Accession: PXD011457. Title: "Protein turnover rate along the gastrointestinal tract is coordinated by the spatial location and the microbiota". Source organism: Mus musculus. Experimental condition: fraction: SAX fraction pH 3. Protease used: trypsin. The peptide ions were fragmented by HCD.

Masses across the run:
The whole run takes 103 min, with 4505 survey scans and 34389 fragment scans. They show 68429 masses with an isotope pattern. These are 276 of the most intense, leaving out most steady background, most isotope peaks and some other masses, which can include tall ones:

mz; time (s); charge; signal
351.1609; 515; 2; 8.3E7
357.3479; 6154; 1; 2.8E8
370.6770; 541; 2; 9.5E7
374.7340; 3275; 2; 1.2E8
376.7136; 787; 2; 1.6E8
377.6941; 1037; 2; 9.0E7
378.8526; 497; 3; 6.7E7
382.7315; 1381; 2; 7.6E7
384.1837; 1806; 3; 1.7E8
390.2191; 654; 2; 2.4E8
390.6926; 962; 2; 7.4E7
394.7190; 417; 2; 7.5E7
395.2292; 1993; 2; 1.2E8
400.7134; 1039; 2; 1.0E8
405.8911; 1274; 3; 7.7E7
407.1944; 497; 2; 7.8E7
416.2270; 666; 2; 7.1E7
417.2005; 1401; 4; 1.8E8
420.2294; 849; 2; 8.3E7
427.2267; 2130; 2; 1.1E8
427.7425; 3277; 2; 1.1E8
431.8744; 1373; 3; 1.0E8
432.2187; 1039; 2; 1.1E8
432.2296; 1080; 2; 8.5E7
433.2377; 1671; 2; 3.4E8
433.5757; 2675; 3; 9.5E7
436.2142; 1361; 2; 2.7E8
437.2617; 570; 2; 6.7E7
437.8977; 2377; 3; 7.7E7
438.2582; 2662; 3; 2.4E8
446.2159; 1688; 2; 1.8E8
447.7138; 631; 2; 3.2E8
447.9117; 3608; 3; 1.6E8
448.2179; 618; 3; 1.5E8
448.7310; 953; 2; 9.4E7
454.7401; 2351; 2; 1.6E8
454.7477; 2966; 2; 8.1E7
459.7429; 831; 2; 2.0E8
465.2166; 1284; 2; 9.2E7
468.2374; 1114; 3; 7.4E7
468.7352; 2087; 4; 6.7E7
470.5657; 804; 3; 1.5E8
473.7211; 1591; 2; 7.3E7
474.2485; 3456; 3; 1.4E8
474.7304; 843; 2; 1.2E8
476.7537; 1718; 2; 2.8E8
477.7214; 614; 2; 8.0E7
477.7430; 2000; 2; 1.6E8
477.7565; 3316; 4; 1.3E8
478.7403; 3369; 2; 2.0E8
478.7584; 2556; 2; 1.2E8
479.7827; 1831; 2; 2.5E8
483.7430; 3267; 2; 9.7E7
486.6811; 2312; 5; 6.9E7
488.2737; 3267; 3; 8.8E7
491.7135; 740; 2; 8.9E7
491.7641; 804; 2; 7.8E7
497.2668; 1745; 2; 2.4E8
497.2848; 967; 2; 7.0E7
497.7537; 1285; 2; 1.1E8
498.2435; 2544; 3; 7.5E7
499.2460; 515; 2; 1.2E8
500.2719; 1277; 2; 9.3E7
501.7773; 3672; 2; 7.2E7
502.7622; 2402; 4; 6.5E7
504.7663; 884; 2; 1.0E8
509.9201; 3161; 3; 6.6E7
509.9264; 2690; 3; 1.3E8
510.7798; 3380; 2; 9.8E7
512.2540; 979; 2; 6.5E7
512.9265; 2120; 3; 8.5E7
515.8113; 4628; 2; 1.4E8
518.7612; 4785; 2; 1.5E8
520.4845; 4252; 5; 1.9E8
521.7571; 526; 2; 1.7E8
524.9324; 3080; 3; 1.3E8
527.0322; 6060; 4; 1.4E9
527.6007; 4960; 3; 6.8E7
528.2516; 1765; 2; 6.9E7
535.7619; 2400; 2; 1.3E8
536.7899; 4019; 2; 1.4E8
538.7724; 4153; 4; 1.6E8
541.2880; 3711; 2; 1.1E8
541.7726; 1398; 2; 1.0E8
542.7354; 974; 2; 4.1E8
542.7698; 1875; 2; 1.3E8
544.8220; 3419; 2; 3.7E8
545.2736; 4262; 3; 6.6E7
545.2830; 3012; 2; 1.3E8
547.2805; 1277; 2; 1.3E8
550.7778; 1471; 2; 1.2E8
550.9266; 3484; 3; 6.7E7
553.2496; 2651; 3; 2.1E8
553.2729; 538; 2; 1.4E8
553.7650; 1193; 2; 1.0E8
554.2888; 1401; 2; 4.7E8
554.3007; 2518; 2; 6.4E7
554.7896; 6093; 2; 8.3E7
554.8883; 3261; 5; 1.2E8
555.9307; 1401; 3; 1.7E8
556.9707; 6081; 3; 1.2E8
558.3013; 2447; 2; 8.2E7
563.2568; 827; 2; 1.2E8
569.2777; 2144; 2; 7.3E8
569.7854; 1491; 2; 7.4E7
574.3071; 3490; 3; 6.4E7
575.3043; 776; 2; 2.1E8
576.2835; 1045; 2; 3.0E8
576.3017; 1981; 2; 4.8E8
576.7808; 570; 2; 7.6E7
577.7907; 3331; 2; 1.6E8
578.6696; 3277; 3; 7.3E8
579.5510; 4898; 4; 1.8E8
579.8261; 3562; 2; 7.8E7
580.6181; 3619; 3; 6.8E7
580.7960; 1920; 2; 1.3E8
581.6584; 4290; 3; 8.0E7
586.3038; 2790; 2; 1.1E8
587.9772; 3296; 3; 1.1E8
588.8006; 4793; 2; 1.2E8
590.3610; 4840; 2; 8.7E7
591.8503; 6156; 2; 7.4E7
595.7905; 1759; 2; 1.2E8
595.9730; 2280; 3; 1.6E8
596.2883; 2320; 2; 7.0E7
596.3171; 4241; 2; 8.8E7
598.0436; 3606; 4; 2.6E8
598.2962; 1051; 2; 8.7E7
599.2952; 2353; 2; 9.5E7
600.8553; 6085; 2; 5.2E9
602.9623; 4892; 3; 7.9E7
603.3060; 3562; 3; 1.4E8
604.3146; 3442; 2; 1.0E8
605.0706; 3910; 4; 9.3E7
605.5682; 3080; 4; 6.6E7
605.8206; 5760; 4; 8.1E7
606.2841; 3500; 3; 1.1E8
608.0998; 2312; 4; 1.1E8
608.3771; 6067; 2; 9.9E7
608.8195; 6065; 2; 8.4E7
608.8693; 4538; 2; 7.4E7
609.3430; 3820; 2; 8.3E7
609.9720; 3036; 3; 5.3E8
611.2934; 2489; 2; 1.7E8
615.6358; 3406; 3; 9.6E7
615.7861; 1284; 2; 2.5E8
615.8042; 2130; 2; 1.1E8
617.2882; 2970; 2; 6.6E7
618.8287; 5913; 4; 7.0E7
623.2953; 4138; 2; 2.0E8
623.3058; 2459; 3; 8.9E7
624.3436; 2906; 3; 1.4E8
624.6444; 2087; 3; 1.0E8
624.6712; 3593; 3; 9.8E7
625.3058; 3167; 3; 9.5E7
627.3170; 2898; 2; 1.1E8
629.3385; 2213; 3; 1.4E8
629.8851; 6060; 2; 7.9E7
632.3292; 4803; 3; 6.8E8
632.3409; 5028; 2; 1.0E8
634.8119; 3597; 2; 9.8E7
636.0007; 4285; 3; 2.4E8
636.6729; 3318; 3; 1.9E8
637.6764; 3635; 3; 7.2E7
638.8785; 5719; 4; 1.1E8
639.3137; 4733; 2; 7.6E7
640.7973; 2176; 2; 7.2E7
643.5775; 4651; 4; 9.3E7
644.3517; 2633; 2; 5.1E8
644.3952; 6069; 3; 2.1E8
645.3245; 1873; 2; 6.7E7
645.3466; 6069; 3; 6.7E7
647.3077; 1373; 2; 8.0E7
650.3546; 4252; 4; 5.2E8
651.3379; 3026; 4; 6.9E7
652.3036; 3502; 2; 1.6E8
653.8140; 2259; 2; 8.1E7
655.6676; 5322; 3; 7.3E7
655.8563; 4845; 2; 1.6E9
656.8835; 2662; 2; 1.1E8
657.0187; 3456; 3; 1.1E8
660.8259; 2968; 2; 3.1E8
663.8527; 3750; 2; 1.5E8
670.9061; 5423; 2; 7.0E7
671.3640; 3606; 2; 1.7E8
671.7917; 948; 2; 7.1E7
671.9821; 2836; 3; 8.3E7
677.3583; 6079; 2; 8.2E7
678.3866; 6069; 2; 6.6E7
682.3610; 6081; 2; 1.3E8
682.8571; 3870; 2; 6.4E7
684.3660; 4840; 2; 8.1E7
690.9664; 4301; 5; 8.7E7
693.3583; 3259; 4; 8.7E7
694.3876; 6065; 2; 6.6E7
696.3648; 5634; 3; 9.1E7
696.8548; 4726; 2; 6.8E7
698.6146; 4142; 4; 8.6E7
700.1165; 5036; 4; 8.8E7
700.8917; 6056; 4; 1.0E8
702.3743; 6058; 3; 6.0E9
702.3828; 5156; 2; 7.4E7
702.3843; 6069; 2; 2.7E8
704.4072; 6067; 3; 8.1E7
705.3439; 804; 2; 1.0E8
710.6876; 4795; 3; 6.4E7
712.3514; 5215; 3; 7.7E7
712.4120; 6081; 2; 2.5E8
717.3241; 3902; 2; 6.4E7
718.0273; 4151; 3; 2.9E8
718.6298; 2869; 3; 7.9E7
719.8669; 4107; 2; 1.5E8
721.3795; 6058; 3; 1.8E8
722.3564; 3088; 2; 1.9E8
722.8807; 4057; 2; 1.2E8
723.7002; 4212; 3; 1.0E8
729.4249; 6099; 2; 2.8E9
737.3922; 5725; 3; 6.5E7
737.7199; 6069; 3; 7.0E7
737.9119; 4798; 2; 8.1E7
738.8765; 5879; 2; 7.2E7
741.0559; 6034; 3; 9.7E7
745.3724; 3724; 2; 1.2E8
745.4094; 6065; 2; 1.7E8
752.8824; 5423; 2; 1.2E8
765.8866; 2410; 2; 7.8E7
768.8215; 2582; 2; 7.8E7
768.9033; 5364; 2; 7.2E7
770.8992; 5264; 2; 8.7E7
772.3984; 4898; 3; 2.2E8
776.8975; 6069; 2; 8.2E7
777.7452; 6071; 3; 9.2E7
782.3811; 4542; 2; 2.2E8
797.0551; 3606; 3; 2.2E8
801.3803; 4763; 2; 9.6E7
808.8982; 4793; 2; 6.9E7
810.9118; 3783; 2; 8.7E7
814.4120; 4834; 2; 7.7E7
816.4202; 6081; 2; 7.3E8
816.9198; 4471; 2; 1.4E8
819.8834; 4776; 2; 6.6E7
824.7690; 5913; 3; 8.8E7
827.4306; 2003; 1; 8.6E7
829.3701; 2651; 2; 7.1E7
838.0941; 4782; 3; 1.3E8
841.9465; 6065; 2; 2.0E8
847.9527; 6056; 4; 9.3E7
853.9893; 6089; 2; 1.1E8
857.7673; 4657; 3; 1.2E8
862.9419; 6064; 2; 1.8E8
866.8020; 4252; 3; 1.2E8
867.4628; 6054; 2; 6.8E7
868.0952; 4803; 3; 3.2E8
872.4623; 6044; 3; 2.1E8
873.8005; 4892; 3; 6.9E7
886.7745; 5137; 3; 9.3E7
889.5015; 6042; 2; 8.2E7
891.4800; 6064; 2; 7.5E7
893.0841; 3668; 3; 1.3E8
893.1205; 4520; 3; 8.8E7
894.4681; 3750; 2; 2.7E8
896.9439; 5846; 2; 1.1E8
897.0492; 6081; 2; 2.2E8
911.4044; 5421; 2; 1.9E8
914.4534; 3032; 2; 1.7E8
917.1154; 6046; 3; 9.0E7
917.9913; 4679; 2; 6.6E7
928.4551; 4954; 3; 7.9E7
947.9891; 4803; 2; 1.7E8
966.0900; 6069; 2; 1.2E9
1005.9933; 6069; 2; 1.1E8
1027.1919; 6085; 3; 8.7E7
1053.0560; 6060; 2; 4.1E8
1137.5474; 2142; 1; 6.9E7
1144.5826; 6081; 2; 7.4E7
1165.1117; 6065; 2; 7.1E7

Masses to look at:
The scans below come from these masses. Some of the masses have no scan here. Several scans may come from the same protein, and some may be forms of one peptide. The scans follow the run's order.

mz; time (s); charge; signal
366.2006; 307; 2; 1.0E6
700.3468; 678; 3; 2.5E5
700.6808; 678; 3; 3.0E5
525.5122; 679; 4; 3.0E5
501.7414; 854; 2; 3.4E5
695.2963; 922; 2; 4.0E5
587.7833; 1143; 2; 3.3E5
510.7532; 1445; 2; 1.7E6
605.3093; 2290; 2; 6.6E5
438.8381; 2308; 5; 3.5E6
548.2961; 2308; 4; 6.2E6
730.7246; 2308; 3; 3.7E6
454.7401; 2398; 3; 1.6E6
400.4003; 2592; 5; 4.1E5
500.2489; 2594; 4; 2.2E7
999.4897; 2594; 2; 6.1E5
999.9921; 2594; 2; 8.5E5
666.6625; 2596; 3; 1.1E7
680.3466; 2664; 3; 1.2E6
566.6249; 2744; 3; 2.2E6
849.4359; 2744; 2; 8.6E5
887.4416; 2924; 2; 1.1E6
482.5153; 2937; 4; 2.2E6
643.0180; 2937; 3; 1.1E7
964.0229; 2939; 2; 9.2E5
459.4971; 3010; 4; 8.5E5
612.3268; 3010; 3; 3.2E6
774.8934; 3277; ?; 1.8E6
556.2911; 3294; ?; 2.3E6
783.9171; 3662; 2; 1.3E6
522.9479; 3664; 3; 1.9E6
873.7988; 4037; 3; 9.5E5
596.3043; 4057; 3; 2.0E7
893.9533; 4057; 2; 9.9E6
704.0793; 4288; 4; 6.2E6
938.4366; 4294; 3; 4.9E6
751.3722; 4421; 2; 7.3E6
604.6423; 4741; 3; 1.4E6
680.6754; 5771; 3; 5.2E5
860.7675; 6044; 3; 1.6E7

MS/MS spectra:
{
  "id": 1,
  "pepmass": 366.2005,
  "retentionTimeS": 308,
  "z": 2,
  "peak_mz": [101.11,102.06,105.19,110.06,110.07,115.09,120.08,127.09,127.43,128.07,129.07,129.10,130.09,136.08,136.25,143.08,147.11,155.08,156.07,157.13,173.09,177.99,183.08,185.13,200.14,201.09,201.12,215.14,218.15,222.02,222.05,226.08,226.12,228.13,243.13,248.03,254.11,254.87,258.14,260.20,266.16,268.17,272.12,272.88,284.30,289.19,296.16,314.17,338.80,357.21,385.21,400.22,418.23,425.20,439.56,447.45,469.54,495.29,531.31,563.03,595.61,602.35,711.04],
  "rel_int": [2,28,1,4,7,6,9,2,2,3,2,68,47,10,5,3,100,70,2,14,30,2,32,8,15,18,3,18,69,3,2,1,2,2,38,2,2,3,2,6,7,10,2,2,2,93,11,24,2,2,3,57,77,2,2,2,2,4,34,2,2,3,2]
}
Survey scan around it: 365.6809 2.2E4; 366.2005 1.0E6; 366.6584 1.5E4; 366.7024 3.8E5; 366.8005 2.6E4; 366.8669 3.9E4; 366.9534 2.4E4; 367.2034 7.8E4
Proposed peptide: EALEAAK, probability 0.98
What each peak is:
101.11  immonium K
102.06  a1
115.09  AA-CO internal
129.10  y1-H2O
130.09  y1-NH3
143.08  AA internal
147.11  y1
157.13  AL-CO internal
173.09  a2
183.08  b2-H2O
185.13  AL internal
200.14  y2-H2O
201.09  b2
201.12  y2-NH3
215.14  LE-CO internal
218.15  y2
243.13  LE internal
254.11  EAA-H2O internal
266.16  y5^2+
272.12  EAA internal
289.19  y3
296.16  b3-H2O
314.17  b3
385.21  ALEA internal
400.22  y4-H2O
418.23  y4
425.20  b4-H2O
531.31  y5
602.35  y6

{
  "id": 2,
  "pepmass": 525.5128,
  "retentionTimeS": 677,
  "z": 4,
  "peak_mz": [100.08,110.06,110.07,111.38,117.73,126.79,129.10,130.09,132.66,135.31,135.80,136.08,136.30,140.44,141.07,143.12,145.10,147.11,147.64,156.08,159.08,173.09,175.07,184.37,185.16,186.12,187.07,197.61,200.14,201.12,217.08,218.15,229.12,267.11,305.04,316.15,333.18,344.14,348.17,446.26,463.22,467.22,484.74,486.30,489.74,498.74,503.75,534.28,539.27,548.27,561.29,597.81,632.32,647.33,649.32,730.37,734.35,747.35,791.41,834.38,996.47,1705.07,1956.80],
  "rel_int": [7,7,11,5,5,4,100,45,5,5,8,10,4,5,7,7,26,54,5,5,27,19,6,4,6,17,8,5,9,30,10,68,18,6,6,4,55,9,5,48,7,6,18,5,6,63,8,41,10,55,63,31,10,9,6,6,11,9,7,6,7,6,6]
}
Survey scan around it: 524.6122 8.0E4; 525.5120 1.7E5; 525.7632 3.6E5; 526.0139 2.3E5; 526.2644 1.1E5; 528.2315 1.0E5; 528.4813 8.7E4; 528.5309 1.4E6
Proposed peptide: ATGKKEDEHVVASDADLDAK, probability 0.99
What each peak is:
110.07  immonium H
129.10  y1-H2O
130.09  y1-NH3
141.07  TG-H2O internal
145.10  a2
147.11  y1
159.08  TG internal
173.09  b2
186.12  GK internal
187.07  DA internal
200.14  y2-H2O
201.12  y2-NH3
218.15  y2
229.12  DL internal
267.11  EH internal
316.15  y3-NH3
333.18  y3
344.14  DLD internal
446.26  y4
486.30  b5
489.74  b9-H2O^2+
498.74  b9^2+
539.27  b10-H2O^2+
548.27  b10^2+
561.29  y5
597.81  b11^2+
632.32  y6
730.37  b7
734.35  b14^2+
747.35  y7
834.38  y8
996.47  b9

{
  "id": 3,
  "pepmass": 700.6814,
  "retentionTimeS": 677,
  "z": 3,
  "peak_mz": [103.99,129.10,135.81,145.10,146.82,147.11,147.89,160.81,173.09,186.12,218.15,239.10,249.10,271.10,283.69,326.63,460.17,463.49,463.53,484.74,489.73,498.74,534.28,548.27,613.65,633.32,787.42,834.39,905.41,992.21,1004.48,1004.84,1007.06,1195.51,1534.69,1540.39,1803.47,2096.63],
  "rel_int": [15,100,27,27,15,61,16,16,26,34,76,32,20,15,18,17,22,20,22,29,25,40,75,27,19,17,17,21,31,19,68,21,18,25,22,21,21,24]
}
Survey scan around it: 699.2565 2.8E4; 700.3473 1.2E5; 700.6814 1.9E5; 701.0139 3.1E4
Proposed peptide: ATGKKEDEHVVASDADLDAK at M+1, probability 0.90
What each peak is:
129.10  y1-H2O
145.10  a2
147.11  y1
173.09  b2
218.15  y2
489.73  b9-H2O^2+
498.74  b9^2+
548.27  b10^2+
633.32  b12^2+
834.39  y8
905.41  y9
1004.48  y10

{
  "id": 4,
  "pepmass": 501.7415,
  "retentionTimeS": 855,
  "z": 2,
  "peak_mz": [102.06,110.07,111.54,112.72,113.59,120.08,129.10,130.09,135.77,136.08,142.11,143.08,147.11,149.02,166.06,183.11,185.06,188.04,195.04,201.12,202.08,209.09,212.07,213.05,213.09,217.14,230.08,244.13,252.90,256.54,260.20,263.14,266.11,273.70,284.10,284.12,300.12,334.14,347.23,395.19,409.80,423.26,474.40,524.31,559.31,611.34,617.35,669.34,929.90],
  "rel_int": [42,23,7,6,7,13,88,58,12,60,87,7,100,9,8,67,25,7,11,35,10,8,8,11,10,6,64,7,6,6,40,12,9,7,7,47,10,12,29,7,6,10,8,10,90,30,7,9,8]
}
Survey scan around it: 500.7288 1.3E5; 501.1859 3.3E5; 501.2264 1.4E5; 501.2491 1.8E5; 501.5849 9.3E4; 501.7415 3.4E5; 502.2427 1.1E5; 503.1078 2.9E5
Proposed peptide: DNVDPDSLK, probability 0.99
What each peak is:
129.10  y1-H2O
130.09  y1-NH3
147.11  y1
202.08  a2
212.07  b2-H2O
213.05  b2-NH3
230.08  b2
260.20  y2
300.12  PDS internal
347.23  y3
559.31  y5

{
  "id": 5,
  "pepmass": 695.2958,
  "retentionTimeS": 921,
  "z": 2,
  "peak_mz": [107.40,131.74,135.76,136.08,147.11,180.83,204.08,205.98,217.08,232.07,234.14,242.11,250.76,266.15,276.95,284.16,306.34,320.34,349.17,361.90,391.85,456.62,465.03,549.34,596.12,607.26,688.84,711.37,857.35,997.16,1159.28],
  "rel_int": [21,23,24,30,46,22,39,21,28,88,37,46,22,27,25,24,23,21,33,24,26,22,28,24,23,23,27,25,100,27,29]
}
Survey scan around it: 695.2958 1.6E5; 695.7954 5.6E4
Proposed peptide: AC(cam)TSLYSEEDSK, probability 0.99
What each peak is:
136.08  immonium Y
147.11  y1
204.08  a2
217.08  SE internal
232.07  b2
234.14  y2
349.17  y3
607.26  y5
857.35  y7

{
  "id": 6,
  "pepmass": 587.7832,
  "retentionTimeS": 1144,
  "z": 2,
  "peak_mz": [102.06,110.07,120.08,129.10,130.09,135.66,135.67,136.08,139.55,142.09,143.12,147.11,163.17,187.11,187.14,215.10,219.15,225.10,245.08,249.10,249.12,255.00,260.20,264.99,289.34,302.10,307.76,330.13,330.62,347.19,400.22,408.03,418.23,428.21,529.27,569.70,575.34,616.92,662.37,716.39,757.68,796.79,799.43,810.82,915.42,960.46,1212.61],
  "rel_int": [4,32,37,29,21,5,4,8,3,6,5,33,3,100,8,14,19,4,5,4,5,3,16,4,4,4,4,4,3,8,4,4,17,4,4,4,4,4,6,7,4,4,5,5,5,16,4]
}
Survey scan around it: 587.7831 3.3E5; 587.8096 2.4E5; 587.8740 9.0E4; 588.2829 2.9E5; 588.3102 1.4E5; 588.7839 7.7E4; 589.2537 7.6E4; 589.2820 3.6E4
Proposed peptide: DVDEGLQAAEK, probability 0.99
What each peak is:
102.06  immonium E
129.10  y1-H2O
130.09  y1-NH3
147.11  y1
187.11  a2
215.10  b2
245.08  DE internal
302.10  DEG internal
330.13  b3
347.19  y3
400.22  y4-H2O
418.23  y4
428.21  EGLQ internal
529.27  y5-NH3
716.39  y7
960.46  y9
Looks chimeric with: VFEHSSVELK/2 at m/z 587.81, with y2 260.20, y5 575.34, y6 662.37, y7 799.43, b8 915.42

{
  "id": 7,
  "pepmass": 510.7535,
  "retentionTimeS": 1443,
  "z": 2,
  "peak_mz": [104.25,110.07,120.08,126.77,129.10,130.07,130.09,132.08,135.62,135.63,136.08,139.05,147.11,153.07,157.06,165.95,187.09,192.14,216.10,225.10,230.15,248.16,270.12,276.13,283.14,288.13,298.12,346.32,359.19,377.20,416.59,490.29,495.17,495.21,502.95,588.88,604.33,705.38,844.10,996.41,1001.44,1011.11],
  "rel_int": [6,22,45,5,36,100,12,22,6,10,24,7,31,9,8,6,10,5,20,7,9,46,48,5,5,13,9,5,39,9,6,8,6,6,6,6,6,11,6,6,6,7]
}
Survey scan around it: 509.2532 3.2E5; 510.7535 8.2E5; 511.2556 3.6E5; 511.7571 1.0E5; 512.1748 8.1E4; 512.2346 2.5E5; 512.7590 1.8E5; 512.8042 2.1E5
Proposed peptide: EWTNLETK, probability 0.99
What each peak is:
129.10  y1-H2O
130.09  y1-NH3
147.11  y1
230.15  y2-H2O
248.16  y2
288.13  a2
298.12  b2-H2O
359.19  y3-H2O
377.20  y3
490.29  y4
604.33  y5
705.38  y6

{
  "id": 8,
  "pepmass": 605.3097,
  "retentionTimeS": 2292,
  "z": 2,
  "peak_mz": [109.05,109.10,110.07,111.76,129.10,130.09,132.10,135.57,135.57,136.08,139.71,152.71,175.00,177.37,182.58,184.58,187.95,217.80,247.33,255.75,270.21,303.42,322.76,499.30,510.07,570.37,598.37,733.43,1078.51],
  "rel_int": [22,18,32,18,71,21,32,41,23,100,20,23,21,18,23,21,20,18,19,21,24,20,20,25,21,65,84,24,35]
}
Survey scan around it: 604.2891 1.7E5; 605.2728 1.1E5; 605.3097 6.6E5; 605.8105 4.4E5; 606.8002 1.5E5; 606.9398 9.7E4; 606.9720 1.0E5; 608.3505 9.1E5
Proposed peptide: RTQIVYSDDL, probability 0.90
What each peak is:
132.10  y1
136.08  immonium Y
499.30  b4
570.37  a5
598.37  b5
1078.51  b9

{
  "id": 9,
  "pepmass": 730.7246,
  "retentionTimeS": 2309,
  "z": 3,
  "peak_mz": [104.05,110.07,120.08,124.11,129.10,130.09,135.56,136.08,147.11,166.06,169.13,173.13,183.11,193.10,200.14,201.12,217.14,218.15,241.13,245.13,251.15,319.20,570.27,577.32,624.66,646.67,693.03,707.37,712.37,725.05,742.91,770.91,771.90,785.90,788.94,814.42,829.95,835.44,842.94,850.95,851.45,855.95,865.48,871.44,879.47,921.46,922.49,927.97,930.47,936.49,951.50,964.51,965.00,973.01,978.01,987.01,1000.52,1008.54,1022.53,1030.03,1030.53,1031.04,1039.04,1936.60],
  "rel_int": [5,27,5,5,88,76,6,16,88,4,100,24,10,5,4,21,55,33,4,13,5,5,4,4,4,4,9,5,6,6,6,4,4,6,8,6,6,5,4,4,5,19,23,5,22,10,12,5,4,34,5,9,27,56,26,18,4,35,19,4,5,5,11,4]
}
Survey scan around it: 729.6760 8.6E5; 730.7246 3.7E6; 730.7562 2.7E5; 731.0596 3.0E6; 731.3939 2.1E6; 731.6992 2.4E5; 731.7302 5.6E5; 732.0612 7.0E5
Proposed peptide: LMSEHGVRVQRFFVANTAK, probability 0.90
What each peak is:
104.05  immonium M
110.07  immonium H
120.08  immonium F
129.10  y1-H2O
130.09  y1-NH3
147.11  y1
200.14  y2-H2O
201.12  y2-NH3
217.14  a2
218.15  y2
245.13  b2
319.20  y3
693.03  y18^3+
712.37  b12-NH3^2+
725.05  precursor-NH3^3+
785.90  b13-NH3^2+
835.44  b14-NH3^2+
865.48  y15^2+
879.47  b15^2+
927.97  b16-NH3^2+
936.49  b16^2+
964.51  y17-H2O^2+
965.00  y17-NH3^2+
978.01  b17-H2O^2+
987.01  b17^2+
1022.53  b18^2+
1030.03  y18-H2O^2+
1030.53  y18-NH3^2+
1039.04  y18^2+

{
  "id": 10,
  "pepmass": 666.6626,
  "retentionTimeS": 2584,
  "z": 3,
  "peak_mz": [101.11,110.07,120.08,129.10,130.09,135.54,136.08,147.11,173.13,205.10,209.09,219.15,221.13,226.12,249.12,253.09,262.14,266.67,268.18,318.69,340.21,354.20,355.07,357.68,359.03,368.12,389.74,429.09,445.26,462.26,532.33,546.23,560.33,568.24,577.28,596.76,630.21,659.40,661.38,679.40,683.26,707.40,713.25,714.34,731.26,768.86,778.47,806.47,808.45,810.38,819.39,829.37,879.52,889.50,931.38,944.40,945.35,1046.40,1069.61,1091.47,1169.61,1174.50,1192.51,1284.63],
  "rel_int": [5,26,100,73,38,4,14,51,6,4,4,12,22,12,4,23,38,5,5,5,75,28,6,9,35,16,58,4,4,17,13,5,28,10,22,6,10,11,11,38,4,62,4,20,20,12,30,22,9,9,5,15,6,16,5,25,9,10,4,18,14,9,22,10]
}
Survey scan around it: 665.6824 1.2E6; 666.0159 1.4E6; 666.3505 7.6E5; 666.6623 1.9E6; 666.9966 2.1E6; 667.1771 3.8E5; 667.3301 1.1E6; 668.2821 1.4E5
Proposed peptide: KRGFAFVTFDDHDTVDK, probability 0.99
What each peak is:
101.11  a1
110.07  immonium H
120.08  immonium F
129.10  y1-H2O
130.09  y1-NH3
147.11  y1
205.10  GF internal
221.13  TF-CO internal
249.12  TF internal
253.09  DH internal
262.14  y2
268.18  b2-NH3
354.20  b6^2+
357.68  y6^2+
368.12  DDH internal
445.26  b8-H2O^2+
462.26  y4
532.33  a5
546.23  y9^2+
560.33  b5
577.28  y5
596.76  y10^2+
679.40  a6
707.40  b6
714.34  y6
768.86  b13^2+
778.47  a7
806.47  b7
810.38  b14-H2O^2+
819.39  b14^2+
829.37  y7
889.50  b8-H2O
944.40  y8
1091.47  y9
1169.61  b10
1174.50  y10-H2O
1192.51  y10
1284.63  b11

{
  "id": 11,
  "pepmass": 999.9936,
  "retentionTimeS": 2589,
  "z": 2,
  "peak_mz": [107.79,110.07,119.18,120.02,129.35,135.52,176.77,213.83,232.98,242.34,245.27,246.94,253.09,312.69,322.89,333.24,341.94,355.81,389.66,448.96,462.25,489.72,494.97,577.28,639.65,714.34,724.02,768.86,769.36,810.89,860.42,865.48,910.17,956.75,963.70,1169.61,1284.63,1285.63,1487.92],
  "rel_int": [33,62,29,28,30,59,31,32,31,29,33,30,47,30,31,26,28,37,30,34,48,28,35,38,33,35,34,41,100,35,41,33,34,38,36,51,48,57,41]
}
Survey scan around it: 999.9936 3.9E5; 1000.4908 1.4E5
Proposed peptide: KRGFAFVTFDDHDTVDK at M+1, probability 0.85
What each peak is:
110.07  immonium H
462.25  y4
577.28  y5
714.34  y6
768.86  b13^2+
769.36  b13^2+ M+1
810.89  b14-NH3^2+
860.42  b15-NH3^2+
1169.61  b10
1284.63  b11
1285.63  b11 M+1

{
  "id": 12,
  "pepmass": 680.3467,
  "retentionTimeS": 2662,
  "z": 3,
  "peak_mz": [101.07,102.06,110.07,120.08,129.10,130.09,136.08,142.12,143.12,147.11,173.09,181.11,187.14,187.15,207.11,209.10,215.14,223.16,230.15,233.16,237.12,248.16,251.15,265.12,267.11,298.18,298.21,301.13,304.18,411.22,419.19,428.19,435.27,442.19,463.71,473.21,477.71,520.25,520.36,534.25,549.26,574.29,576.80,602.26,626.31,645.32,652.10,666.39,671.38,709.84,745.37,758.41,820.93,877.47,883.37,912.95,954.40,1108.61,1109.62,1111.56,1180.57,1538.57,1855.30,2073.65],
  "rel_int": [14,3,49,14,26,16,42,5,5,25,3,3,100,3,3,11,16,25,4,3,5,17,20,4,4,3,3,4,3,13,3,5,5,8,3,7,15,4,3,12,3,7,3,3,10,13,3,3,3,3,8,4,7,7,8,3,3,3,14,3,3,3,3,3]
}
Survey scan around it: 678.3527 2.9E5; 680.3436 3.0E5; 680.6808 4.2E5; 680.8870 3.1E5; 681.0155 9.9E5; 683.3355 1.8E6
Proposed peptide: TITAYHESGHAIIAYYTK, probability 0.99
What each peak is:
102.06  immonium E
110.07  immonium H
129.10  y1-H2O
130.09  y1-NH3
136.08  immonium Y
147.11  y1
173.09  TA internal
181.11  HA-CO internal
187.14  a2
209.10  HA internal
215.14  b2
230.15  y2-H2O
237.12  YT-CO internal
248.16  y2
265.12  YT internal
267.11  HE internal
298.18  b3-H2O
298.21  AII internal
301.13  YH internal
411.22  y3
435.27  HAII internal
473.21  TAYH internal
549.26  b10^2+
574.29  y4
645.32  y5
745.37  y13^2+
758.41  y6
912.95  y16^2+

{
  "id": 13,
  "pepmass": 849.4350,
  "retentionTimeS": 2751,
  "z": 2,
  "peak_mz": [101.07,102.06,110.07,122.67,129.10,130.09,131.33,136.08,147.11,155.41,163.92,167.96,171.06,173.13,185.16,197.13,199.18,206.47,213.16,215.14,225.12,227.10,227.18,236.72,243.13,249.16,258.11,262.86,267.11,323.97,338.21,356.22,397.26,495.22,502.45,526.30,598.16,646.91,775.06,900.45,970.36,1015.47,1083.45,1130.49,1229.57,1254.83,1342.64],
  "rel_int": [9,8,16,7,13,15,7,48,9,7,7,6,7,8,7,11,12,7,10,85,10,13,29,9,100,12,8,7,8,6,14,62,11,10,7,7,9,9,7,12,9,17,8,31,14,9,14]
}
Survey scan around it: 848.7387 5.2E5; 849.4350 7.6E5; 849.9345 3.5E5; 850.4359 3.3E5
Proposed peptide: EIILVDDASTDEHLK, probability 0.99
What each peak is:
102.06  a1
110.07  immonium H
129.10  y1-H2O
130.09  y1-NH3
147.11  y1
185.16  LV-CO internal
199.18  II-CO internal
213.16  LV internal
215.14  a2
225.12  b2-H2O
227.18  II internal
243.13  b2
267.11  EH internal
338.21  b3-H2O
356.22  b3
397.26  y3
495.22  DEHL internal
526.30  y4
900.45  y8
1015.47  y9
1130.49  y10
1229.57  y11
1342.64  y12

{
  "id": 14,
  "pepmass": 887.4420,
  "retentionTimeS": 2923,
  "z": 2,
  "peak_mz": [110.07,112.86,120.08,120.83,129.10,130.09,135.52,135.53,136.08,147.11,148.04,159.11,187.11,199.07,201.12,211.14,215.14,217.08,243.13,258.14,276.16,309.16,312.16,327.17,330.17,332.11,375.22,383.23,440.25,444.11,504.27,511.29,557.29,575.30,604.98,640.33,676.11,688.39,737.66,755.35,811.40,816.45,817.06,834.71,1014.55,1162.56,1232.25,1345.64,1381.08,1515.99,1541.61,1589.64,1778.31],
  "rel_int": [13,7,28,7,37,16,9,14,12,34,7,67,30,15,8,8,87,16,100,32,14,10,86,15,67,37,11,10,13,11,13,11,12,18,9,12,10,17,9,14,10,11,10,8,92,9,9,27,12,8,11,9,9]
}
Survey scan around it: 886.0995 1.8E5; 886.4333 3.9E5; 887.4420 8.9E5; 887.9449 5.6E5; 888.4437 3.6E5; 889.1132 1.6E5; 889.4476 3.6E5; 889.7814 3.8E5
Proposed peptide: LESVSEDPTQLAEVEK, probability 0.99
What each peak is:
129.10  y1-H2O
130.09  y1-NH3
147.11  y1
159.11  SV-CO internal
187.11  SV internal
199.07  ES-H2O internal
215.14  a2
217.08  ES internal
243.13  b2
258.14  y2-H2O
276.16  y2
309.16  PTQ-H2O internal
312.16  b3-H2O
327.17  PTQ internal
330.17  b3
332.11  SED internal
375.22  y3
440.25  PTQL internal
504.27  y4
511.29  PTQLA internal
557.29  y5-H2O
575.30  y5
640.33  PTQLAE internal
688.39  y6
816.45  y7
1014.55  y9
1345.64  y12

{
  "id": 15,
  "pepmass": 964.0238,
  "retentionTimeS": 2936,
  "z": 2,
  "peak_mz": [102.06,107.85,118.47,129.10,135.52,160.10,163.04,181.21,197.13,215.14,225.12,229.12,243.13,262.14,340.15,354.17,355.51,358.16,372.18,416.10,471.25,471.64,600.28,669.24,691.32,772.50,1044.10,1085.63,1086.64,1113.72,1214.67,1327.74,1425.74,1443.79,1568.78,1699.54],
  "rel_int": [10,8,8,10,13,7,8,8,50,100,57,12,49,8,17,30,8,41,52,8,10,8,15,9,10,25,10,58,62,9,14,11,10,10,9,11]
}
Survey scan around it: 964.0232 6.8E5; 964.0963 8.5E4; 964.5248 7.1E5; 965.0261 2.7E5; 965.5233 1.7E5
Proposed peptide: EIEIDIEPTDKVERIK, probability 0.90
What each peak is:
102.06  a1
129.10  y1-H2O
215.14  a2
225.12  b2-H2O
229.12  ID internal
243.13  b2
340.15  EID-H2O internal
354.17  b3-H2O
358.16  EID internal
372.18  b3
471.25  IEID internal
600.28  b5
772.50  y6
1085.63  y9
1086.64  y9 M+1
1214.67  y10
1327.74  y11
1425.74  y12-NH3

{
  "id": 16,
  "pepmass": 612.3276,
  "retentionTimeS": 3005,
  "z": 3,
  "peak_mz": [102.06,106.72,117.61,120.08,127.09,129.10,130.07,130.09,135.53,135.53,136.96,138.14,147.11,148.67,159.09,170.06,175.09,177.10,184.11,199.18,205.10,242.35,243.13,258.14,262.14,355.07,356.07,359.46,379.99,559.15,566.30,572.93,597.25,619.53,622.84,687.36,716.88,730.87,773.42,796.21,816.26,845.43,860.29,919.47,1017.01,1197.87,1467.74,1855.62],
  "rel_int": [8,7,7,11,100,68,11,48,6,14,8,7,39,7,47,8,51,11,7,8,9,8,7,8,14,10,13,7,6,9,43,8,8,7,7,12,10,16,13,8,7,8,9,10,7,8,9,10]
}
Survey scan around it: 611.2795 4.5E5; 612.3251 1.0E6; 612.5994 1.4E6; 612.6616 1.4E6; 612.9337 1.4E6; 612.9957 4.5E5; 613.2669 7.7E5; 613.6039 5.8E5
Proposed peptide: GFLLRDRGTDLESLDK, probability 0.90
What each peak is:
102.06  immonium E
120.08  immonium F
129.10  y1-H2O
130.09  y1-NH3
147.11  y1
177.10  a2
205.10  b2
262.14  y2
566.30  b10^2+
622.84  b11^2+
687.36  b12^2+
730.87  b13^2+

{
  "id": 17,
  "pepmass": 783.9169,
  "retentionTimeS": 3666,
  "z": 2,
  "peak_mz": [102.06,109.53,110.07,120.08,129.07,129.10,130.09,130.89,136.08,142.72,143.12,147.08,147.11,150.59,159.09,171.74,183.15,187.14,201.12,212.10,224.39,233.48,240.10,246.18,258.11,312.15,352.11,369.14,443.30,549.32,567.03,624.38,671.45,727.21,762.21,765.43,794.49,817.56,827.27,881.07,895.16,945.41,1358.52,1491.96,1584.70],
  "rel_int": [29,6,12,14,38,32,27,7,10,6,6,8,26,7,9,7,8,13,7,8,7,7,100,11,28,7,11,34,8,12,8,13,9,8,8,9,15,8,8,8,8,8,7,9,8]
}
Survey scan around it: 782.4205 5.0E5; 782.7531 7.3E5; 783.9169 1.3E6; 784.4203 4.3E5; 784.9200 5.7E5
Proposed peptide: EQELSWGLHQIVK, probability 0.90
What each peak is:
102.06  a1
110.07  immonium H
129.10  y1-H2O
130.09  y1-NH3
147.11  y1
159.09  immonium W
201.12  LS internal
240.10  b2-H2O
246.18  y2
258.11  b2
369.14  b3-H2O
624.38  y5
794.49  y7

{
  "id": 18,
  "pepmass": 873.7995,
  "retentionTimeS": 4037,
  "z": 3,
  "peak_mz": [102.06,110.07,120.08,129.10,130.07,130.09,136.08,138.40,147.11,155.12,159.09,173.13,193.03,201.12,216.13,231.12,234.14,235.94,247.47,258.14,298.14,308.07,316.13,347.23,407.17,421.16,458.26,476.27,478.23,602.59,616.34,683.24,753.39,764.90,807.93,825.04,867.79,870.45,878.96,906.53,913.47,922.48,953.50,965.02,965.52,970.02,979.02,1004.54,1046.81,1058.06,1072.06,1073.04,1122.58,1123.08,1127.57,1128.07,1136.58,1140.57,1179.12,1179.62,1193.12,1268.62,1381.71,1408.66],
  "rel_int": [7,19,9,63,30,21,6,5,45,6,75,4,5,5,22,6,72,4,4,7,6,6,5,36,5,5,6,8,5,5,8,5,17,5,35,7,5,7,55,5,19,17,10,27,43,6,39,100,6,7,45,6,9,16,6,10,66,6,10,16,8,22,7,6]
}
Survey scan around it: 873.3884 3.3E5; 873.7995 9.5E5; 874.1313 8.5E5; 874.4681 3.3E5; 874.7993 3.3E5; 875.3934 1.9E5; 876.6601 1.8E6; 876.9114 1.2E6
Proposed peptide: VMARFVKGDARPAEIDSLWEISK at M+1, probability 0.99
What each peak is:
102.06  immonium E
120.08  immonium F
129.10  y1-H2O
130.09  y1-NH3
147.11  y1
159.09  immonium W
173.13  SL-CO internal
201.12  SL internal
216.13  y2-H2O
231.12  b2
234.14  y2
298.14  PAE internal
316.13  WE internal
347.23  y3
458.26  b4
476.27  y4
616.34  b11^2+
764.90  b14^2+
807.93  y14^2+
867.79  precursor-NH3^3+
870.45  b16-NH3^2+
878.96  b16^2+
913.47  b17-H2O^2+
922.48  b17^2+
970.02  b18-H2O^2+
979.02  b18^2+
1004.54  b9
1072.06  b19^2+
1127.57  b20-H2O^2+
1128.07  b20-NH3^2+
1136.58  b20^2+
1193.12  b21^2+

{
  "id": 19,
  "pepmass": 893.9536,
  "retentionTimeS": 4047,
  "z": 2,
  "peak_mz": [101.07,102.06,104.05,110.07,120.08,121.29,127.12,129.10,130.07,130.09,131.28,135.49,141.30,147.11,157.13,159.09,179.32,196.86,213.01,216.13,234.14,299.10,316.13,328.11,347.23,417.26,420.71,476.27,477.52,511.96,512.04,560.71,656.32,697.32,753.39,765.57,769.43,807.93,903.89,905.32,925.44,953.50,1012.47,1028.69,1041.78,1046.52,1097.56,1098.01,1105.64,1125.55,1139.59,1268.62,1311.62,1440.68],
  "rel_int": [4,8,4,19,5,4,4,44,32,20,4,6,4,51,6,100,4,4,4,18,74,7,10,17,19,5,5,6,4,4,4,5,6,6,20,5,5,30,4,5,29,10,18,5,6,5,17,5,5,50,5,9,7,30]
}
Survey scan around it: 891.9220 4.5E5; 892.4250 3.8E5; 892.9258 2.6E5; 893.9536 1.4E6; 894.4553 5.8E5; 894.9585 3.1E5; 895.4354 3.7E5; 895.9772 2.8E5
Proposed peptide: GDARPAEIDSLWEISK, probability 0.99
What each peak is:
102.06  immonium E
129.10  y1-H2O
130.09  y1-NH3
147.11  y1
159.09  immonium W
216.13  y2-H2O
234.14  y2
316.13  WE internal
347.23  y3
476.27  y4
656.32  b12^2+
697.32  b7
807.93  y14^2+
925.44  b9
1012.47  b10
1097.56  a11
1125.55  b11
1440.68  b13

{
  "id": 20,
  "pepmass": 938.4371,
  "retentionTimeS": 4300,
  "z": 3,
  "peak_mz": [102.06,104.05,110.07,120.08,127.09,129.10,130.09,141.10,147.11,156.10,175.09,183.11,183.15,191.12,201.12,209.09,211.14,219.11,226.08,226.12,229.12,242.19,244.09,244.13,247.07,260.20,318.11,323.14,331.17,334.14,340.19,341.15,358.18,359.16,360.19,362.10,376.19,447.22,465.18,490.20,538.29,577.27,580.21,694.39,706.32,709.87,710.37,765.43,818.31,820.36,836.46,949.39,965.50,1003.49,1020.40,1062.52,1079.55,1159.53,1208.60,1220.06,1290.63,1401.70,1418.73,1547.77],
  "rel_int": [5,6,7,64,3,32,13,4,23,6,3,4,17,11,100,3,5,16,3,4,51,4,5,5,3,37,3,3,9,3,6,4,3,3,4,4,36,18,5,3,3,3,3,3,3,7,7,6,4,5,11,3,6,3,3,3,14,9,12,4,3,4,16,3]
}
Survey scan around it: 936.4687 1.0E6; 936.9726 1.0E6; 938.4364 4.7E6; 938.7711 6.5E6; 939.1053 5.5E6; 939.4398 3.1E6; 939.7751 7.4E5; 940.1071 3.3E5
Proposed peptide: DIFAMDDKSENEPIENEAARYDLK, probability 0.99
What each peak is:
102.06  immonium E
104.05  immonium M
120.08  immonium F
129.10  y1-H2O
130.09  y1-NH3
147.11  y1
183.15  PI-CO internal
191.12  FA-CO internal
201.12  a2
211.14  PI internal
219.11  FA internal
226.08  EN-H2O internal
229.12  b2
242.19  y2-H2O
244.09  EN internal
244.13  DK internal
247.07  MD internal
260.20  y2
318.11  AMD internal
323.14  NEP-H2O internal
340.19  EPI internal
341.15  NEP internal
358.18  b3-H2O
359.16  DDK internal
362.10  MDD internal
376.19  b3
447.22  b4
465.18  FAMD internal
490.20  MDDK internal
538.29  y4
694.39  y5
709.87  y12^2+
710.37  y12^2+ M+1
765.43  y6
836.46  y7
965.50  y8
1003.49  y17^2+
1062.52  y9-NH3
1079.55  y9
1208.60  y10
1220.06  b21^2+
1401.70  y12-NH3
1418.73  y12
1547.77  y13

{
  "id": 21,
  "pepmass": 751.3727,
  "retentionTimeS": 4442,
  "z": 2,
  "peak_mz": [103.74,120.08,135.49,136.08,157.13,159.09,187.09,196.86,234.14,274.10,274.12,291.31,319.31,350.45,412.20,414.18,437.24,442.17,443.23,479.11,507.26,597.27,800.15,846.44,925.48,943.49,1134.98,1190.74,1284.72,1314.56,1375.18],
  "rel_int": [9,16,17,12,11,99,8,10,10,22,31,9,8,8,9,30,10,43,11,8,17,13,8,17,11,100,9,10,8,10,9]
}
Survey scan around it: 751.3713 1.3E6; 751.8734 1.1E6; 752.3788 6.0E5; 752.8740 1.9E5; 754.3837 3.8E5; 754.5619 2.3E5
Proposed peptide: EGSWVPPELC(cam)LSK, probability 0.90
What each peak is:
159.09  immonium W
234.14  y2
274.10  b3
274.12  SW internal
437.24  PPEL internal
442.17  b4-H2O
507.26  y4
597.27  PPELC(cam) internal
846.44  y7
925.48  y8-H2O
943.49  y8

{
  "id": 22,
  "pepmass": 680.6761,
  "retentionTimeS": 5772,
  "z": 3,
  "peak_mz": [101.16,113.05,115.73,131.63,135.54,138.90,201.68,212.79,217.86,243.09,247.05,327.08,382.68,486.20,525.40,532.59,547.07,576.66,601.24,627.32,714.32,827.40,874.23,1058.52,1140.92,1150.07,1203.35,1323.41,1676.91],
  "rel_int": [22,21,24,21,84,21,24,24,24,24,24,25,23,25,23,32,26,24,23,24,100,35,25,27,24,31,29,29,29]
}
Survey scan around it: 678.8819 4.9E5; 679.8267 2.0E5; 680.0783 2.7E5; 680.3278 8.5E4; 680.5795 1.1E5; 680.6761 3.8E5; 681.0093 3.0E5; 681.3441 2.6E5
Proposed peptide: AHYGGDILITSVDAMTTFK, probability 0.90
What each peak is:
486.20  b5
601.24  b6
627.32  y5
714.32  b7
827.40  b8

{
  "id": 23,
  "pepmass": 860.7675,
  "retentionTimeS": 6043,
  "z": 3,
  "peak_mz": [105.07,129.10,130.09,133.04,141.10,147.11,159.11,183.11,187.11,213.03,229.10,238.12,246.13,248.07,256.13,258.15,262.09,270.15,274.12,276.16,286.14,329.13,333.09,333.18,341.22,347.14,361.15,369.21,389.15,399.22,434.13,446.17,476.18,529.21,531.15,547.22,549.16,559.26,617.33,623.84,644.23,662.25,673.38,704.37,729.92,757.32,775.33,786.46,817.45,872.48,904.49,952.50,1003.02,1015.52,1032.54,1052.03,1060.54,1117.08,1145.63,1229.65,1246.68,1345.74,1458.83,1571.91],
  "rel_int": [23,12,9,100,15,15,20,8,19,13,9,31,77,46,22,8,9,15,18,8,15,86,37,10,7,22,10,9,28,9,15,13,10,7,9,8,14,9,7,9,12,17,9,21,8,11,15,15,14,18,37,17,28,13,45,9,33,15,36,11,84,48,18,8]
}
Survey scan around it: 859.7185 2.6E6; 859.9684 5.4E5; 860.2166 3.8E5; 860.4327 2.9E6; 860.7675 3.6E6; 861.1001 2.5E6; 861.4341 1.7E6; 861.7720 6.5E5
Proposed peptide: VSC(cam)LDTC(cam)GDLLVTLQSLSRQGEK at M+1, probability 0.99
What each peak is:
129.10  y1-H2O
130.09  y1-NH3
133.04  immonium C(cam)
147.11  y1
159.11  a2
187.11  b2
246.13  C(cam)L-CO internal
248.07  SC(cam) internal
258.15  y2-H2O
262.09  TC(cam) internal
274.12  C(cam)L internal
276.16  y2
286.14  GDL internal
329.13  b3-H2O
333.09  C(cam)GD internal
333.18  y3
347.14  b3
361.15  SC(cam)L internal
389.15  C(cam)LD internal
399.22  GDLL internal
434.13  DTC(cam)G internal
446.17  C(cam)GDL internal
476.18  SC(cam)LD internal
617.33  y5
623.84  y11^2+
673.38  y12^2+
704.37  y6
729.92  y13^2+
786.46  y14^2+
817.45  y7
872.48  y16^2+
904.49  y8
952.50  y17^2+
1003.02  y18^2+
1015.52  y9-NH3
1032.54  y9
1052.03  y19-NH3^2+
1060.54  y19^2+
1117.08  y20^2+
1145.63  y10
1229.65  y11-NH3
1246.68  y11
1345.74  y12
1458.83  y13
1571.91  y14

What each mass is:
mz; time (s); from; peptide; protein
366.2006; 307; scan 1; EALEAAK; Suclg2
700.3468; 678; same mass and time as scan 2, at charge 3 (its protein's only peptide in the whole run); ATGKKEDEHVVASDADLDAK; Ica1 (rests on one peptide)
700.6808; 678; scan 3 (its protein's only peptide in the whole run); ATGKKEDEHVVASDADLDAK at M+1; Ica1 (rests on one peptide)
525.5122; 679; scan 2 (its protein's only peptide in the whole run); ATGKKEDEHVVASDADLDAK; Ica1 (rests on one peptide)
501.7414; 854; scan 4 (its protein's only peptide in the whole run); DNVDPDSLK; Slfn9 (rests on one peptide)
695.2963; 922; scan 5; AC(cam)TSLYSEEDSK; Acacb
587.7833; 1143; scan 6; DVDEGLQAAEK; Acacb
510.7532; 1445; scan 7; EWTNLETK; Galnt6
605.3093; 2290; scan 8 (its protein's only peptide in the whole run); RTQIVYSDDL; Nelfe (rests on one peptide)
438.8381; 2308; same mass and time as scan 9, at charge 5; LMSEHGVRVQRFFVANTAK; Suclg2
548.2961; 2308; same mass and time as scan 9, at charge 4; LMSEHGVRVQRFFVANTAK; Suclg2
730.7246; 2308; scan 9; LMSEHGVRVQRFFVANTAK; Suclg2
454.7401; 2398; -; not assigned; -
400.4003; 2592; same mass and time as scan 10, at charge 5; KRGFAFVTFDDHDTVDK; Hnrnpa3
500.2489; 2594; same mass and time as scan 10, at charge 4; KRGFAFVTFDDHDTVDK; Hnrnpa3
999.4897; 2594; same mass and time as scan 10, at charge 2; KRGFAFVTFDDHDTVDK; Hnrnpa3
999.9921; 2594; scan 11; KRGFAFVTFDDHDTVDK at M+1; Hnrnpa3
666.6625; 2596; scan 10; KRGFAFVTFDDHDTVDK; Hnrnpa3
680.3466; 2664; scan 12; TITAYHESGHAIIAYYTK; Yme1l1
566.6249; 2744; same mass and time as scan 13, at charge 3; EIILVDDASTDEHLK; Galnt6
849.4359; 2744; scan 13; EIILVDDASTDEHLK; Galnt6
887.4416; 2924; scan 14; LESVSEDPTQLAEVEK; Scyl1
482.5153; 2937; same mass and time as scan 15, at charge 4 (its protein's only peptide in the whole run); EIEIDIEPTDKVERIK; Nedd8 (rests on one peptide)
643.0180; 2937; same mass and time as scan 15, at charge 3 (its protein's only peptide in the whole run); EIEIDIEPTDKVERIK; Nedd8 (rests on one peptide)
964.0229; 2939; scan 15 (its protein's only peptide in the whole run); EIEIDIEPTDKVERIK; Nedd8 (rests on one peptide)
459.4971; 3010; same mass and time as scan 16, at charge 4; GFLLRDRGTDLESLDK; Yme1l1
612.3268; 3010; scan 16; GFLLRDRGTDLESLDK; Yme1l1
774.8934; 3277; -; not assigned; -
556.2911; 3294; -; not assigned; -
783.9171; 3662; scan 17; EQELSWGLHQIVK; Scyl1
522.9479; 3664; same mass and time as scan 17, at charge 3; EQELSWGLHQIVK; Scyl1
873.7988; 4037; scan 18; VMARFVKGDARPAEIDSLWEISK at M+1; Ndufv1
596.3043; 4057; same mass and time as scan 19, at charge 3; GDARPAEIDSLWEISK; Ndufv1
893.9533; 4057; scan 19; GDARPAEIDSLWEISK; Ndufv1
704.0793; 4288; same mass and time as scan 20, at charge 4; DIFAMDDKSENEPIENEAARYDLK; Suclg2
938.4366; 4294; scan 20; DIFAMDDKSENEPIENEAARYDLK; Suclg2
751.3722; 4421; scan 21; EGSWVPPELC(cam)LSK; Iqgap2
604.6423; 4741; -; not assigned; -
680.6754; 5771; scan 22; AHYGGDILITSVDAMTTFK; Prkcz
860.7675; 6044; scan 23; VSC(cam)LDTC(cam)GDLLVTLQSLSRQGEK at M+1; Nomo1

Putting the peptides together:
- Scans 1, 9 and 20: 3 peptides of Succinate--CoA ligase [GDP-forming] subunit beta, mitochondrial (Suclg2, Q9Z2I8). These scans cover residues 49-74 and 273-296 of its 433 residues.
- Scans 5 and 6: 2 peptides of Acetyl-CoA carboxylase 2 (Acacb, E9Q4Z2). These scans cover residues 426-436 and 1392-1403 of its 2448 residues.
- Scans 7 and 13: 2 peptides of Polypeptide N-acetylgalactosaminyltransferase 6 (Galnt6, Q8C7U7). These scans cover residues 124-131 and 211-225 of its 622 residues.
- Scans 12 and 16: 2 peptides of ATP-dependent zinc metalloprotease YME1L1 (Yme1l1, O88967). These scans cover residues 180-195 and 536-553 of its 715 residues.
- Scans 14 and 17: 2 peptides of N-terminal kinase-like protein (Scyl1, Q9EQC5). These scans cover residues 114-126 and 537-552 of its 806 residues.
- Scans 18 and 19: 2 peptides of NADH dehydrogenase [ubiquinone] flavoprotein 1, mitochondrial (Ndufv1, Q91YT0). These scans cover residues 395-417 of its 464 residues.